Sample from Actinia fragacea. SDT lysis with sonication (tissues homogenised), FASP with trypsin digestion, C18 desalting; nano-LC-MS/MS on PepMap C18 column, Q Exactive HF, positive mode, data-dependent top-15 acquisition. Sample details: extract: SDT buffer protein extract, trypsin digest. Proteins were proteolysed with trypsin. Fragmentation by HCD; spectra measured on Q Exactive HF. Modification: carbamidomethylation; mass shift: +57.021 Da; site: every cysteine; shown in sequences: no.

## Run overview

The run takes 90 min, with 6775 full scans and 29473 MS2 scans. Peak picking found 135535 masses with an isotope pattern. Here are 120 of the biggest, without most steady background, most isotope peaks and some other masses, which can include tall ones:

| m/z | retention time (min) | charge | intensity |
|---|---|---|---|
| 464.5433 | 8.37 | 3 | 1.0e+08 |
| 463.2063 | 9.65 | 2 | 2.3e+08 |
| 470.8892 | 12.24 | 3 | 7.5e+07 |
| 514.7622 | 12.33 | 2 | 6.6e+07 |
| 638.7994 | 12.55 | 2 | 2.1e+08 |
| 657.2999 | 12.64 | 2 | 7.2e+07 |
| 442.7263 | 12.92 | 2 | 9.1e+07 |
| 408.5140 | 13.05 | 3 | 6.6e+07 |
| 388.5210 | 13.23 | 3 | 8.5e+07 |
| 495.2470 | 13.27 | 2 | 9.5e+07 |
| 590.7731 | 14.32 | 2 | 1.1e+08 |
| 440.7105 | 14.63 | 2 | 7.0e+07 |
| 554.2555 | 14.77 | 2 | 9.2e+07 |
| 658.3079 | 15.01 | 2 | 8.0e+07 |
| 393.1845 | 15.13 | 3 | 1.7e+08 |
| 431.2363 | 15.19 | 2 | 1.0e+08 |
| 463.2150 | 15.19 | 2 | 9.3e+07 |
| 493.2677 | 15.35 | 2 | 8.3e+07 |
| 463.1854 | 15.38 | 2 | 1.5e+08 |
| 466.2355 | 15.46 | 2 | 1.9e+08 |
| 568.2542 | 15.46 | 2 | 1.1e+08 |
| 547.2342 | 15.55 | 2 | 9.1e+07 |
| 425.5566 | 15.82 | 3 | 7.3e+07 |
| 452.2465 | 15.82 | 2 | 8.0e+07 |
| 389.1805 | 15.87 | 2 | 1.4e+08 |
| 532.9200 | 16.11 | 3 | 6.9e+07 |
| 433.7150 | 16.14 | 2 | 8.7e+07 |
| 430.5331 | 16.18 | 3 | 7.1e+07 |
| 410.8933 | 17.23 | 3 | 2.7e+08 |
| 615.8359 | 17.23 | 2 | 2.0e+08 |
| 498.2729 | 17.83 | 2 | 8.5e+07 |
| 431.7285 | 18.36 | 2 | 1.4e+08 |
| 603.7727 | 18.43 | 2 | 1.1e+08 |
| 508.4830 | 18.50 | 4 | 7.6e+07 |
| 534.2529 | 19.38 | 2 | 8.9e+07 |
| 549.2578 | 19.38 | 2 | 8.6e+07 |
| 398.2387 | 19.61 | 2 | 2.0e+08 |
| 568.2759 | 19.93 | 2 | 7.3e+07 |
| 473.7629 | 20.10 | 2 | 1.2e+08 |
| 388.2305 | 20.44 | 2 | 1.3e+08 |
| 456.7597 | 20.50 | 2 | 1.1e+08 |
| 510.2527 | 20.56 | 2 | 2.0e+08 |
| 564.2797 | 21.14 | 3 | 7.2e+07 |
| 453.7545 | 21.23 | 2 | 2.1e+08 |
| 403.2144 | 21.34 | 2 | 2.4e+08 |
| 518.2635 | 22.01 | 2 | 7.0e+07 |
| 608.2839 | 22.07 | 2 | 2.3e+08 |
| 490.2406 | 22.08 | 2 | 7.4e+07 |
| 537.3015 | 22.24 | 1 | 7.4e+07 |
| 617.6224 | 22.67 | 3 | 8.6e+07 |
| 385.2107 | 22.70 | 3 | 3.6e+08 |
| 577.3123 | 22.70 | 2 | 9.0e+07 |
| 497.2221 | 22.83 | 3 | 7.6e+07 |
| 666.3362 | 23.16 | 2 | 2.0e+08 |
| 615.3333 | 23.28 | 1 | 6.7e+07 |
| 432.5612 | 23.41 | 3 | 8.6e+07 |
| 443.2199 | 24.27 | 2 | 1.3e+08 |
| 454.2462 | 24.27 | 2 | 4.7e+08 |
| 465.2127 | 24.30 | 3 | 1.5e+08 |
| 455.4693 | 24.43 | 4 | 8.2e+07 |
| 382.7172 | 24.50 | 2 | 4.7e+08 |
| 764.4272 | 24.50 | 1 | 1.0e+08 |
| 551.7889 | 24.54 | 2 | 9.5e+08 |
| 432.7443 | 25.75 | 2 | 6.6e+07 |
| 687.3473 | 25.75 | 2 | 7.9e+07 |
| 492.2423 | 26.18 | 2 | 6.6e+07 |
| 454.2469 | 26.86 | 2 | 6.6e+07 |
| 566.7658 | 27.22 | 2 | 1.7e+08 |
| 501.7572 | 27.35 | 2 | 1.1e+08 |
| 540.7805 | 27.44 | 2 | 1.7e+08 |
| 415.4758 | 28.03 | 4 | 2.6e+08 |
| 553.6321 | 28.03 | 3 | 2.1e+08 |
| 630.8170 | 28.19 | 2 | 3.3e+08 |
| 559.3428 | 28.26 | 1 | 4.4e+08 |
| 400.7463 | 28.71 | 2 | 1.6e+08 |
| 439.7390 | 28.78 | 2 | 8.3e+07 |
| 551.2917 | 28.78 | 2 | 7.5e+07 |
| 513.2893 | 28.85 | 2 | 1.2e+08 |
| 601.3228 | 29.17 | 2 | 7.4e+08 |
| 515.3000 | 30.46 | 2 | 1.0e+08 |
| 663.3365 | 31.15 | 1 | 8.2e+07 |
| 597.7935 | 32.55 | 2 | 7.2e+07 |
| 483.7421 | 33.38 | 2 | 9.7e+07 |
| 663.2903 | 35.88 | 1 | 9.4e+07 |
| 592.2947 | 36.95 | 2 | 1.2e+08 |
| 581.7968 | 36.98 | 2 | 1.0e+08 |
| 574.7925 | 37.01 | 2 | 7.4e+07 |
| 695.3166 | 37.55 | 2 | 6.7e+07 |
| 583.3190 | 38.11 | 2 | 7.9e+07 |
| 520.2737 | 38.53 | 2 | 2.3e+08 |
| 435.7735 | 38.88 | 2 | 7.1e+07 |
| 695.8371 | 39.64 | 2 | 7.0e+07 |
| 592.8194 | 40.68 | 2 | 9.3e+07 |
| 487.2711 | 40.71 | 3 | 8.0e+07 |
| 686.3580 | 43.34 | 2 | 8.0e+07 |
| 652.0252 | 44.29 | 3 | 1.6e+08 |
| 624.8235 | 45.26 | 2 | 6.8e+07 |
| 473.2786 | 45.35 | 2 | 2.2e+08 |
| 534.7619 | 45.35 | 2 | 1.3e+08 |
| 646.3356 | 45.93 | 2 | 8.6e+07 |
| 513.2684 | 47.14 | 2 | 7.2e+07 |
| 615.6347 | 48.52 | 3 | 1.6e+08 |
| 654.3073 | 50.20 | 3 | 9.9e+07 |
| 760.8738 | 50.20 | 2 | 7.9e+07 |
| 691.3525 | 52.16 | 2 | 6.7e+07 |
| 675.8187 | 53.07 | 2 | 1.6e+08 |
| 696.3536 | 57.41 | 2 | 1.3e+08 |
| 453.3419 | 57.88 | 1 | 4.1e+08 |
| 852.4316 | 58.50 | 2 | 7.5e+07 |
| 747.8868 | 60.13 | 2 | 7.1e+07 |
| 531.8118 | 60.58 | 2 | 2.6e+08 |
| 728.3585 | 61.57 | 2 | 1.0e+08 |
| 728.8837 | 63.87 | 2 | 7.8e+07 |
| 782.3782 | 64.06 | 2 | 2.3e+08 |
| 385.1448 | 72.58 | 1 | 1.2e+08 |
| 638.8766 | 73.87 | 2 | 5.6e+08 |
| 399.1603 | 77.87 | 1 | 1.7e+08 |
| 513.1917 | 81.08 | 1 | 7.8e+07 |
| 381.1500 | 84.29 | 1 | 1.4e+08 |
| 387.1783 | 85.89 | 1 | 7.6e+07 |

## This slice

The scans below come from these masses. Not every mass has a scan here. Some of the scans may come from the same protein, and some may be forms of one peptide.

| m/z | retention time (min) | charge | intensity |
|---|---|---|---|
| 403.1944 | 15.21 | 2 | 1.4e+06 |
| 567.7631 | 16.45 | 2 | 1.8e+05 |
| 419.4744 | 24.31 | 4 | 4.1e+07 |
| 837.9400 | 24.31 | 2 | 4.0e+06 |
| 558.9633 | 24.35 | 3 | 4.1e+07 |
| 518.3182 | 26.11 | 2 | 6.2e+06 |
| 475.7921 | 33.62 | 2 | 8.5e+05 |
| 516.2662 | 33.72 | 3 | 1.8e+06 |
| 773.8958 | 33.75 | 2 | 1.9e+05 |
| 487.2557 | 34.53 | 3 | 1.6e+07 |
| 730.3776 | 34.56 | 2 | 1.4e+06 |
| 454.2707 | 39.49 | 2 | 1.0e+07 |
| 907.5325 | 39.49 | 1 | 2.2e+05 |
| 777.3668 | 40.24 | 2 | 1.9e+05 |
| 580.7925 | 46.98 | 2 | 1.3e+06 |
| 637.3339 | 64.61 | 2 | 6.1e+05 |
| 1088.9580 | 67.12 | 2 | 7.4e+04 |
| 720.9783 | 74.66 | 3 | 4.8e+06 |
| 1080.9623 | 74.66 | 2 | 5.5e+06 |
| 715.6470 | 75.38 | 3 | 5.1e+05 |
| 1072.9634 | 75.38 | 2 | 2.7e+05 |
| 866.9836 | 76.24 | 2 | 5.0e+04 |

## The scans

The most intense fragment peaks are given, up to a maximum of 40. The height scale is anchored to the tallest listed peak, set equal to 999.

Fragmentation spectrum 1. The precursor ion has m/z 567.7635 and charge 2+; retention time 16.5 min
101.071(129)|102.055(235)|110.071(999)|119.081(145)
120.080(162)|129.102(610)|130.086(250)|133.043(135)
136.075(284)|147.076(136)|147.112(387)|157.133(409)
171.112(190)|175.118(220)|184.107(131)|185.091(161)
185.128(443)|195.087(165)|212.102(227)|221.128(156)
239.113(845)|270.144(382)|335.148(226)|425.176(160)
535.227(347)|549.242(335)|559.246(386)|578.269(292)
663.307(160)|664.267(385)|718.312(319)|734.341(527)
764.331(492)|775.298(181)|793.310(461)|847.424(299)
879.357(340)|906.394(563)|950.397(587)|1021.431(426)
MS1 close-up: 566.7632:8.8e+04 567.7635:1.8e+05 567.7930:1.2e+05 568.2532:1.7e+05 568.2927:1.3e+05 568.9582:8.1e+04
Peak assignments: 175.118 -> y_1 | 578.269 -> y_5 | 764.331 -> y_7 | 879.357 -> y_8 | 950.397 -> y_9 | 1021.431 -> y_10 | 185.128 -> b_2 | 157.133 -> a_2 | 559.246 -> p-17^2 | 102.055 -> imm E
Putative peptide: IAADGEMNASR
Confidence in the match: 99%
Alternative assignments: none found

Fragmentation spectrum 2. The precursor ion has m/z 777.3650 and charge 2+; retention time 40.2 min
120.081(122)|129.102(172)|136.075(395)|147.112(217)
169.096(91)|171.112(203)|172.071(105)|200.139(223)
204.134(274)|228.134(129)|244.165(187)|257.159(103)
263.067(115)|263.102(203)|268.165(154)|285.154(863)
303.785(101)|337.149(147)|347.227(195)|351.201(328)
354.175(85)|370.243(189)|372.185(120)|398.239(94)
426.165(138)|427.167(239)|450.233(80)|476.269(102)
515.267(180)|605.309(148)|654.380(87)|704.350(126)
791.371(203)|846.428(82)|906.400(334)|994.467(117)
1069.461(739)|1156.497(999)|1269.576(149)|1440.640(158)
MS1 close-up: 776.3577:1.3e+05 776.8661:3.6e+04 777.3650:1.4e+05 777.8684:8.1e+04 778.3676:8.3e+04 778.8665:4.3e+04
Peak assignments: 147.112 -> y_1 | 347.227 -> y_3 | 476.269 -> y_4 | 605.309 -> y_5 | 791.371 -> y_7 | 906.400 -> y_8 | 1069.461 -> y_9 | 1156.497 -> y_10 | 1269.576 -> y_11 | 1440.640 -> y_13 | 171.112 -> b_2 | 285.154 -> b_3 | 398.239 -> b_4 | 129.102 -> y_1-18 | 257.159 -> a_3 | 370.243 -> a_4 | 172.071 -> internal GN | 200.139 -> internal NL-28 | 228.134 -> internal NL | 372.185 -> internal GNLS | 136.075 -> imm Y
Putative peptide: IGNLSYDADEESLK
Confidence in the match: 99%
Alternative assignments: none found

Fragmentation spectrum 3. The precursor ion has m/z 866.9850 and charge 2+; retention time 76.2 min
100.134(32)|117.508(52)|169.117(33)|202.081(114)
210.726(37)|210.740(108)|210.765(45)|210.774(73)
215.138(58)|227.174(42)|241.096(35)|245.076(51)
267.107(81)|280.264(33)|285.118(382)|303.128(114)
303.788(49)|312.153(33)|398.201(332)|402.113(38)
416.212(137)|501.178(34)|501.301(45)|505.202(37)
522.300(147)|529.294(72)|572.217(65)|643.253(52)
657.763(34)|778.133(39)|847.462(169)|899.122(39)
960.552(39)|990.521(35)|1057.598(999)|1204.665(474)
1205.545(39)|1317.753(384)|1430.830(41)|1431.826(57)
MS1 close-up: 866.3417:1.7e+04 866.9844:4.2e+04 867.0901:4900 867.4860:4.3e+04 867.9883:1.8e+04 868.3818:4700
Peak assignments: 522.300 -> y_4 | 847.462 -> y_7 | 960.552 -> y_8 | 1057.598 -> y_9 | 1204.665 -> y_10 | 1317.753 -> y_11 | 1430.830 -> y_12 | 202.081 -> b_2 | 303.128 -> b_3 | 416.212 -> b_4 | 529.294 -> b_5 | 285.118 -> b_3-18 | 398.201 -> b_4-18 | 501.301 -> a_5 | 215.138 -> internal TI | 227.174 -> internal II | 1431.826 -> y_12 M+1
Putative peptide: NSTIIFPLPIDFISR
Confidence in the match: 99%
Alternative assignments: none found

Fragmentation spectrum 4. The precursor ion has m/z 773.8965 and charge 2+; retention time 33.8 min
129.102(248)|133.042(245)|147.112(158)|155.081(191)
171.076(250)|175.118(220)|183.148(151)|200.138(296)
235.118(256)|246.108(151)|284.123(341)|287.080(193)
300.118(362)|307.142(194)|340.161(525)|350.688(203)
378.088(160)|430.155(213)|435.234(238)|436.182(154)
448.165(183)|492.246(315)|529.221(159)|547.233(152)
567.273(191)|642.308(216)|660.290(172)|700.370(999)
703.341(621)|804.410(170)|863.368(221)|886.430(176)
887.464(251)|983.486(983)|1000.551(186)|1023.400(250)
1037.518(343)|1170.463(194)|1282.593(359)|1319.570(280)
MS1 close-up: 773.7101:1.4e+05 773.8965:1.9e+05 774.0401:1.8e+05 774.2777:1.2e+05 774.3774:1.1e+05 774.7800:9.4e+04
Peak assignments: 340.161 -> y_3 | 887.464 -> y_8 | 1000.551 -> y_9 | 246.108 -> b_3 | 448.165 -> b_5 | 547.233 -> b_6 | 435.234 -> y_8-18^2 | 430.155 -> b_5-18 | 529.221 -> b_6-18 | 642.308 -> b_7-18
Putative peptide: SGTSDVILPHTVPHS
Confidence in the match: 85%
Alternative assignments: another sequence or form [15%]

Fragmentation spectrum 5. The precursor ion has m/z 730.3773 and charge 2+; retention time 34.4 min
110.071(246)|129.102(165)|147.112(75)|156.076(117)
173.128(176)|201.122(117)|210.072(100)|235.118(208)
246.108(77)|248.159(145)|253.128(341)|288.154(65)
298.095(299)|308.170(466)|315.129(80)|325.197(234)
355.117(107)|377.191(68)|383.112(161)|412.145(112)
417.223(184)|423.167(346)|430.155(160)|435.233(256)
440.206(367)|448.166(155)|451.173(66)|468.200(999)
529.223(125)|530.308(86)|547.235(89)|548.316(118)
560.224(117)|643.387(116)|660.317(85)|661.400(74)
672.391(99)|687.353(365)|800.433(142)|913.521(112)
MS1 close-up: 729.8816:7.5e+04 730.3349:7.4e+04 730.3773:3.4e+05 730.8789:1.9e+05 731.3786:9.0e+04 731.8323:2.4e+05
Against scan 4, this peptide measures about 87.04 Da lighter. Shared peaks include that scan's b_3, b_5 and b_6. Moved by the same mass: scan 4's y_3 to 253.128 (y_2 here), y_8 to 800.433 (y_7 here), y_9 to 913.521 (y_8 here).
Peak assignments: 156.076 -> y_1 | 253.128 -> y_2 | 687.353 -> y_6 | 800.433 -> y_7 | 913.521 -> y_8 | 246.108 -> b_3 | 448.166 -> b_5 | 547.235 -> b_6 | 660.317 -> b_7 | 235.118 -> y_2-18 | 435.233 -> y_4-18 | 315.129 -> b_4-18 | 430.155 -> b_5-18 | 529.223 -> b_6-18 | 110.071 -> imm H
Putative peptide: SGTSDVILPHTVPH
Confidence in the match: 99%
Alternative assignments: none found

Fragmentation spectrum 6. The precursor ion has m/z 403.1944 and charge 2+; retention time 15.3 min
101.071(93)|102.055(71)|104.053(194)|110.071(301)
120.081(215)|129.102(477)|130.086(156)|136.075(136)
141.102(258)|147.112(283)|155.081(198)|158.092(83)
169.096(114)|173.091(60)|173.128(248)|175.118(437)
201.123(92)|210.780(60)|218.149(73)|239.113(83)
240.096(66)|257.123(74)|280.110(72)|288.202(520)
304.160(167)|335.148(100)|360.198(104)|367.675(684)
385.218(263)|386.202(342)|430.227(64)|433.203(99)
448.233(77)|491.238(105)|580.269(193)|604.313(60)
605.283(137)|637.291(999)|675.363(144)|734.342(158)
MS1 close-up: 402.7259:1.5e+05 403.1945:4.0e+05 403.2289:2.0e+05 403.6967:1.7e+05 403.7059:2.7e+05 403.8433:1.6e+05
Peak assignments: 175.118 -> y_1 | 304.160 -> y_2 | 433.203 -> y_3 | 580.269 -> y_4 | 637.291 -> y_5 | 734.342 -> y_6 | 367.675 -> y_6^2 | 169.096 -> b_2 | 158.092 -> y_1-17 | 141.102 -> a_2 | 155.081 -> internal PG | 102.055 -> imm E | 120.081 -> imm F
Putative peptide: APGFEER
Confidence in the match: 99%
Alternative assignments: none found

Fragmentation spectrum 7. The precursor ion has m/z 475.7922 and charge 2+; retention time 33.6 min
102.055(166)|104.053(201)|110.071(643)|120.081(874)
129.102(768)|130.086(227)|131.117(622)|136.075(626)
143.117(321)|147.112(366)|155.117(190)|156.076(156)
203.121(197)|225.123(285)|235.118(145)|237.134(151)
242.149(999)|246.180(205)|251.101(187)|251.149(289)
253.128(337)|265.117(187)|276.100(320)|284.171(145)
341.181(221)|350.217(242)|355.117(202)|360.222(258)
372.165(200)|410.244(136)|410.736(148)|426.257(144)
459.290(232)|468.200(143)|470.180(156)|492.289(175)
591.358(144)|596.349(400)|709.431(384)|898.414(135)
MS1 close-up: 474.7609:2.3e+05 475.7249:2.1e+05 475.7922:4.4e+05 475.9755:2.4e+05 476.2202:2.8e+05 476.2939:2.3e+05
Peak assignments: 246.180 -> y_2 | 360.222 -> y_3 | 459.290 -> y_4 | 596.349 -> y_5 | 709.431 -> y_6 | 242.149 -> b_2 | 492.289 -> b_4 | 591.358 -> b_5 | 410.736 -> y_7-17^2 | 225.123 -> b_2-17 | 350.217 -> internal IHV | 110.071 -> imm H
Putative peptide: LQIHVNKV
Confidence in the match: 99%
Alternative assignments: none found

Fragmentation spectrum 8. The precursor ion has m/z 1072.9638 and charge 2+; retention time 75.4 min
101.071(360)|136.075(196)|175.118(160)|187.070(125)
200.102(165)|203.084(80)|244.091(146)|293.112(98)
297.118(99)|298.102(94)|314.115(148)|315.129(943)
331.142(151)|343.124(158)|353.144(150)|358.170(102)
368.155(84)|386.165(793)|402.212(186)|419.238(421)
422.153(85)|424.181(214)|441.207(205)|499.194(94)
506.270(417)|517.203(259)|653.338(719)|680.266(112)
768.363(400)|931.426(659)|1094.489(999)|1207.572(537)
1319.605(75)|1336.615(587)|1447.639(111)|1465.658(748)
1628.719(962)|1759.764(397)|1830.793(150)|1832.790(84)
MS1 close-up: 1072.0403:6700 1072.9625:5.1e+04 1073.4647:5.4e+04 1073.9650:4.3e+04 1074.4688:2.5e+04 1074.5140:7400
Peak assignments: 175.118 -> y_1 | 419.238 -> y_3 | 506.270 -> y_4 | 653.338 -> y_5 | 768.363 -> y_6 | 931.426 -> y_7 | 1094.489 -> y_8 | 1207.572 -> y_9 | 1336.615 -> y_10 | 1465.658 -> y_11 | 1628.719 -> y_12 | 1759.764 -> y_13 | 1830.793 -> y_14 | 187.070 -> b_2 | 315.129 -> b_3 | 386.165 -> b_4 | 517.203 -> b_5 | 680.266 -> b_6 | 402.212 -> y_3-17 | 1447.639 -> y_11-18 | 297.118 -> b_3-18 | 298.102 -> b_3-17 | 368.155 -> b_4-18 | 499.194 -> b_5-18 | 358.170 -> a_4 | 200.102 -> internal QA | 203.084 -> internal AM | 244.091 -> internal DQ | 293.112 -> internal YE | 331.142 -> internal QAM | 422.153 -> internal YEE | 101.071 -> imm Q | 136.075 -> imm Y
Putative peptide: ADQAMYEELYYDFSPFR
Confidence in the match: 99%
Alternative assignments: none found

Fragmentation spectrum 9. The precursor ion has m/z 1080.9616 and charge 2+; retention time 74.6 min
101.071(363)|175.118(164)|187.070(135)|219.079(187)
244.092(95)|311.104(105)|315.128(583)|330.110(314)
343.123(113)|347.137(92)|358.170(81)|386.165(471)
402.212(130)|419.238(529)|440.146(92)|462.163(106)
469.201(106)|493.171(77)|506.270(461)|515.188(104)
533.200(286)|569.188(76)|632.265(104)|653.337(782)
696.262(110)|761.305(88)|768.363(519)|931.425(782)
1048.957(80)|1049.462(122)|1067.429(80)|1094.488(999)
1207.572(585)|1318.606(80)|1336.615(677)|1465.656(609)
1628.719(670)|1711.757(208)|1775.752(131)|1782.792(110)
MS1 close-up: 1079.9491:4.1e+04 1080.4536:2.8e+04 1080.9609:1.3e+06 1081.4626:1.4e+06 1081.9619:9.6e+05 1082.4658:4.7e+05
Against scan 8, this peptide measures about 16.00 Da heavier. Shared peaks include that scan's y_5, y_6, y_7, y_8, y_9, y_10, y_11 and y_12. Moved by the same mass: that scan's b_5 to 533.200, b_6 to 696.262, y_13 to 1775.752.
Peak assignments: 175.118 -> y_1 | 419.238 -> y_3 | 506.270 -> y_4 | 653.337 -> y_5 | 768.363 -> y_6 | 931.425 -> y_7 | 1094.488 -> y_8 | 1207.572 -> y_9 | 1336.615 -> y_10 | 1465.656 -> y_11 | 1628.719 -> y_12 | 1775.752 -> y_13 | 187.070 -> b_2 | 315.128 -> b_3 | 386.165 -> b_4 | 533.200 -> b_5 | 696.262 -> b_6 | 1067.429 -> b_9 | 402.212 -> y_3-17 | 1318.606 -> y_10-18 | 1711.757 -> y_13-64 | 1782.792 -> y_14-64 | 469.201 -> b_5-64 | 515.188 -> b_5-18 | 632.265 -> b_6-64 | 761.305 -> b_7-64 | 358.170 -> a_4 | 1048.957 -> p-64^2 | 219.079 -> internal AM[Oxidation] | 244.092 -> internal DQ | 311.104 -> internal M[Oxidation]Y | 347.137 -> internal QAM[Oxidation] | 440.146 -> internal M[Oxidation]YE | 462.163 -> internal DQAM[Oxidation] | 569.188 -> internal M[Oxidation]YEE | 101.071 -> imm Q | 1049.462 -> p-64^2 M+1
Putative peptide: ADQAM[Oxidation]YEELYYDFSPFR
Confidence in the match: 99%
Alternative assignments: none found

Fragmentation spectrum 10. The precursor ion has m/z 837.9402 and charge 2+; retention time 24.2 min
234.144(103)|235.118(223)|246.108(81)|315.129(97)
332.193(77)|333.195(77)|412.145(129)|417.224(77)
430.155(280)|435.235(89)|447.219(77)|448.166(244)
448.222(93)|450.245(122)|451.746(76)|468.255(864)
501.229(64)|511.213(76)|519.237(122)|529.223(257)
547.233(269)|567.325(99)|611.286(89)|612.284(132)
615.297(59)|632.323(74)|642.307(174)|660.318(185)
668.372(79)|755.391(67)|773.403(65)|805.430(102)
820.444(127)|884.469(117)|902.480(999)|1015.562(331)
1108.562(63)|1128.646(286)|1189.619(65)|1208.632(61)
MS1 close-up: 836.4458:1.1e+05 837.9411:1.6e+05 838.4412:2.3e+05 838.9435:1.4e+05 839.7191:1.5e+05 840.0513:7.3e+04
Relative to scan 4, this peptide measures about 128.09 Da heavier. The peaks in common include that scan's b_3, b_5 and b_6. Moved by the same mass: that scan's y_3 to 468.255 (y_4 here), y_8 to 1015.562 (y_9 here), y_9 to 1128.646 (y_10 here).
Peak assignments: 234.144 -> y_2 | 468.255 -> y_4 | 567.325 -> y_5 | 668.372 -> y_6 | 805.430 -> y_7 | 902.480 -> y_8 | 451.746 -> y_8^2 | 1015.562 -> y_9 | 1128.646 -> y_10 | 246.108 -> b_3 | 448.166 -> b_5 | 547.233 -> b_6 | 660.318 -> b_7 | 773.403 -> b_8 | 1108.562 -> b_11 | 450.245 -> y_4-18 | 884.469 -> y_8-18 | 315.129 -> b_4-18 | 430.155 -> b_5-18 | 529.223 -> b_6-18 | 642.307 -> b_7-18 | 755.391 -> b_8-18 | 1189.619 -> b_12-18 | 519.237 -> a_6 | 632.323 -> a_7 | 235.118 -> internal PH | 435.235 -> internal PHTV
Putative peptide: SGTSDVILPHTVPHSK
Confidence in the match: 99%
Alternative assignments: none found

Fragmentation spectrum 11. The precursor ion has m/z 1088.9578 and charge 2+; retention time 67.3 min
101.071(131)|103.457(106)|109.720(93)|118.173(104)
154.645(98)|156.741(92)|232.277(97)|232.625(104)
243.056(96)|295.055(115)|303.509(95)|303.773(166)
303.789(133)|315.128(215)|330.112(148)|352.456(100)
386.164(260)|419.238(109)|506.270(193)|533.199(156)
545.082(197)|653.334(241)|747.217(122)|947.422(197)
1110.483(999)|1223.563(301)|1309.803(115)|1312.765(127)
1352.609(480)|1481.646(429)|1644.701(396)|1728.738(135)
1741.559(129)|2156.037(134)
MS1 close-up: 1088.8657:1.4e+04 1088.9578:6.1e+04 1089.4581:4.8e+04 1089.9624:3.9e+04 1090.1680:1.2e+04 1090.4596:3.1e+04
Peak assignments: -
Putative peptide: no confident match

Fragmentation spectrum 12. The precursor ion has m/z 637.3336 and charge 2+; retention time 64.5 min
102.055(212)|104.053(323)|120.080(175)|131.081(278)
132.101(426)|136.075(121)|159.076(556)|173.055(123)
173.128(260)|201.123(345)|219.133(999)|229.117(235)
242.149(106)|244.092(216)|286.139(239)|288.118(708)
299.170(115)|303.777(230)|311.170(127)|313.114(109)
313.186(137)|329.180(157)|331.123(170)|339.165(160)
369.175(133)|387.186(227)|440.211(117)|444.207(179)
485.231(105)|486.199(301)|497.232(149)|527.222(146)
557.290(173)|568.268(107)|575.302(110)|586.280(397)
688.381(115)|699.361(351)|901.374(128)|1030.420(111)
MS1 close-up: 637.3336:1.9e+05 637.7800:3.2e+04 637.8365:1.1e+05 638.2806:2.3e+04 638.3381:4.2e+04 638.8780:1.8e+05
Peak assignments: 132.101 -> y_1 | 219.133 -> y_2 | 575.302 -> y_6 | 688.381 -> y_7 | 159.076 -> b_2 | 288.118 -> b_3 | 387.186 -> b_4 | 586.280 -> b_7 | 699.361 -> b_8 | 201.123 -> y_2-18 | 329.180 -> y_4-18 | 444.207 -> y_5-18 | 557.290 -> y_6-18 | 369.175 -> b_4-18 | 440.211 -> b_5-18 | 497.232 -> b_6-18 | 568.268 -> b_7-18 | 131.081 -> a_2 | 173.055 -> internal DG | 229.117 -> internal EV | 242.149 -> internal GAI | 244.092 -> internal DGA | 286.139 -> internal IDG | 299.170 -> internal VAGA | 313.186 -> internal AGAI | 331.123 -> internal DGAS | 102.055 -> imm E
Putative peptide: SAEVAGAIIDGASL
Confidence in the match: 99%
Alternative assignments: none found

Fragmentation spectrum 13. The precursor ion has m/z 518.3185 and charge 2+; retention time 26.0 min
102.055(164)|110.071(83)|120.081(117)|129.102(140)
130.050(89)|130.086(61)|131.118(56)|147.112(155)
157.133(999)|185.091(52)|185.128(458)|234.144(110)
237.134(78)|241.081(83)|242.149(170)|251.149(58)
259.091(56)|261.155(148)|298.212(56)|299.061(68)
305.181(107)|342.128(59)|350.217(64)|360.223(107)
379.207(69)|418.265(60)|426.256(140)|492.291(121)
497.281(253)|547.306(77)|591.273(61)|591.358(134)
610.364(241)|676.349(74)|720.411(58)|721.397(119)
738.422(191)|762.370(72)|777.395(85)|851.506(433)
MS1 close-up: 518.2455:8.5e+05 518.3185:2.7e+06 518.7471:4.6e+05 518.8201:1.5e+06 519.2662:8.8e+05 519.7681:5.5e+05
Peak assignments: 147.112 -> y_1 | 261.155 -> y_2 | 360.223 -> y_3 | 497.281 -> y_4 | 610.364 -> y_5 | 738.422 -> y_6 | 851.506 -> y_7 | 426.256 -> y_7^2 | 185.128 -> b_2 | 298.212 -> b_3 | 129.102 -> y_1-18 | 130.086 -> y_1-17 | 721.397 -> y_6-17 | 157.133 -> a_2 | 237.134 -> internal HV | 242.149 -> internal LQ | 251.149 -> internal IH | 350.217 -> internal IHV | 379.207 -> internal QIH | 492.291 -> internal LQIH | 110.071 -> imm H
Putative peptide: AILQIHVNK
Confidence in the match: 99%
Alternative assignments: none found

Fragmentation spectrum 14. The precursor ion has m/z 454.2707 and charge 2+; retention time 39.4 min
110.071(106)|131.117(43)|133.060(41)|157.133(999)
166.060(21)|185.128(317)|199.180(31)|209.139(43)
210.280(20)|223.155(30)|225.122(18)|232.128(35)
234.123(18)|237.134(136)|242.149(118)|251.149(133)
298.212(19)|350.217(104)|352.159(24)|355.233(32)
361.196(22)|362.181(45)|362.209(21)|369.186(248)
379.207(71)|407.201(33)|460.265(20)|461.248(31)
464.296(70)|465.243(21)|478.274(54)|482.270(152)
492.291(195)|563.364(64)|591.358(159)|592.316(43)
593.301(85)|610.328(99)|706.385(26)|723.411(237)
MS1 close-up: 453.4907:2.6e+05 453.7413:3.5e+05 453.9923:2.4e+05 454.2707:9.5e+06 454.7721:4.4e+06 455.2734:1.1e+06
Compared with scan 13, the neutral mass is about 128.10 Da lighter. The peaks in common include that scan's b_2 and b_3. Moved by the same mass: scan 13's y_2 to 133.060 (y_1 here), y_3 to 232.128 (y_2 here), y_4 to 369.186 (y_3 here), y_5 to 482.270 (y_4 here), y_6 to 610.328 (y_5 here).
Peak assignments: 133.060 -> y_1 | 232.128 -> y_2 | 369.186 -> y_3 | 482.270 -> y_4 | 610.328 -> y_5 | 723.411 -> y_6 | 362.209 -> y_6^2 | 185.128 -> b_2 | 298.212 -> b_3 | 352.159 -> y_3-17 | 465.243 -> y_4-17 | 593.301 -> y_5-17 | 706.385 -> y_6-17 | 157.133 -> a_2 | 209.139 -> internal HV-28 | 223.155 -> internal IH-28 | 237.134 -> internal HV | 242.149 -> internal LQ | 251.149 -> internal IH | 350.217 -> internal IHV | 355.233 -> internal ILQ | 379.207 -> internal QIH | 478.274 -> internal QIHV | 492.291 -> internal LQIH | 110.071 -> imm H
Putative peptide: AILQIHVN
Confidence in the match: 99%
Alternative assignments: none found

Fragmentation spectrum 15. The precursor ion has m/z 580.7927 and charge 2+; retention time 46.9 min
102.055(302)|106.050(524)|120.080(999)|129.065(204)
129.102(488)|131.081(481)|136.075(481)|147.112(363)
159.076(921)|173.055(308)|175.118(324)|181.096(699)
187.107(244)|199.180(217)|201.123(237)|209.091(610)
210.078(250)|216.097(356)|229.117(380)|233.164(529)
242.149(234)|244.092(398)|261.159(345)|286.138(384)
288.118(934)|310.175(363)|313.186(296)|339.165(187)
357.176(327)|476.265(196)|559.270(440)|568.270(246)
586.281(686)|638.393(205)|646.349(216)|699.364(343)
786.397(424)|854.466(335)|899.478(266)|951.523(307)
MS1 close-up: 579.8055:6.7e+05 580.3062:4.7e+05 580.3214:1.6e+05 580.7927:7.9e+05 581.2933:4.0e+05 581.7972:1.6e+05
Compared with scan 12, this peptide measures about 113.08 Da lighter. The peaks in common include that scan's b_2, b_3, b_7 and b_8. Moved by the same mass: that scan's y_2 to 106.050 (y_1 here).
Peak assignments: 106.050 -> y_1 | 159.076 -> b_2 | 288.118 -> b_3 | 586.281 -> b_7 | 699.364 -> b_8 | 216.097 -> y_3-18 | 568.270 -> b_7-18 | 131.081 -> a_2 | 242.149 -> internal GAI | 244.092 -> internal DGA | 286.138 -> internal IDG | 313.186 -> internal AGAI | 357.176 -> internal EVAG | 102.055 -> imm E
Putative peptide: SAEVAGAIIDGAS
Confidence in the match: 99%
Alternative assignments: none found

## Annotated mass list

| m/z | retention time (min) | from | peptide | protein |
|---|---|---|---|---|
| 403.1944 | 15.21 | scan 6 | APGFEER | protein-ribulosamine 3-kinase (A0A6P8H884) |
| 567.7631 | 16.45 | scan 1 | IAADGEMNASR | Mechanosensory protein 2-like (A0A6P8IS53) |
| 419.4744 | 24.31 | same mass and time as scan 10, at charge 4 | SGTSDVILPHTVPHSK | DELTA-actitoxin-Afr1c (A0A515MEN7) |
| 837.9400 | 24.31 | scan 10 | SGTSDVILPHTVPHSK | DELTA-actitoxin-Afr1c (A0A515MEN7) |
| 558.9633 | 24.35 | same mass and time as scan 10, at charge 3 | SGTSDVILPHTVPHSK | DELTA-actitoxin-Afr1c (A0A515MEN7) |
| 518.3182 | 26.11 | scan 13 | AILQIHVNK | DELTA-actitoxin-Afr1c (A0A515MEN7) |
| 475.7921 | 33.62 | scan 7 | LQIHVNKV | DELTA-actitoxin-Afr1c (A0A515MEN7) |
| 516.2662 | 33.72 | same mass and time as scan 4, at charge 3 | SGTSDVILPHTVPHS | DELTA-actitoxin-Afr1c (A0A515MEN7) |
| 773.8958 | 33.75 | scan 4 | SGTSDVILPHTVPHS | DELTA-actitoxin-Afr1c (A0A515MEN7) |
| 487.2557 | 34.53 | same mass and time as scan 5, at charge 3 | SGTSDVILPHTVPH | DELTA-actitoxin-Afr1c (A0A515MEN7) |
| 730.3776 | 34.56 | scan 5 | SGTSDVILPHTVPH | DELTA-actitoxin-Afr1c (A0A515MEN7) |
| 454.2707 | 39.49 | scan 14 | AILQIHVN | DELTA-actitoxin-Afr1c (A0A515MEN7) |
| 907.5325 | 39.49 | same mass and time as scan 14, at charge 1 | AILQIHVN | DELTA-actitoxin-Afr1c (A0A515MEN7) |
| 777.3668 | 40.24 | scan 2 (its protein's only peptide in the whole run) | IGNLSYDADEESLK | Serine/arginine-rich splicing factor 2 (A0A6P8I620) (rests on one peptide) |
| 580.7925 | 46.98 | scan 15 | SAEVAGAIIDGAS | DELTA-actitoxin-Afr1c (A0A515MEN7) |
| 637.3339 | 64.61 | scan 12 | SAEVAGAIIDGASL | DELTA-actitoxin-Afr1c (A0A515MEN7) |
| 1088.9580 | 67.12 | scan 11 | no label | - |
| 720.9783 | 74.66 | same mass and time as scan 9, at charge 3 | ADQAM[Oxidation]YEELYYDFSPFR | DELTA-actitoxin-Afr1c (A0A515MEN7) |
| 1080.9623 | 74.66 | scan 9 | ADQAM[Oxidation]YEELYYDFSPFR | DELTA-actitoxin-Afr1c (A0A515MEN7) |
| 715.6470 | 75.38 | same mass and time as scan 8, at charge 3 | ADQAMYEELYYDFSPFR | DELTA-actitoxin-Afr1c (A0A515MEN7) |
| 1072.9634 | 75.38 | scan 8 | ADQAMYEELYYDFSPFR | DELTA-actitoxin-Afr1c (A0A515MEN7) |
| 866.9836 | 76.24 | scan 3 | NSTIIFPLPIDFISR | Mechanosensory protein 2-like (A0A6P8IS53) |

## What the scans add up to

- Scans 1 and 3: 2 peptides of Mechanosensory protein 2-like (LOC116304172, A0A6P8IS53, Actinia tenebrosa). These scans cover residues 220-230 and 262-276 of its 282 residues.
- Scans 4, 5, 7, 8, 9, 10, 12, 13, 14 and 15: 9 peptides of DELTA-actitoxin-Afr1c (A0A515MEN7, Actinia fragacea). These scans cover residues 1-14, 54-69, 128-144 and 170-179 of its 179 residues.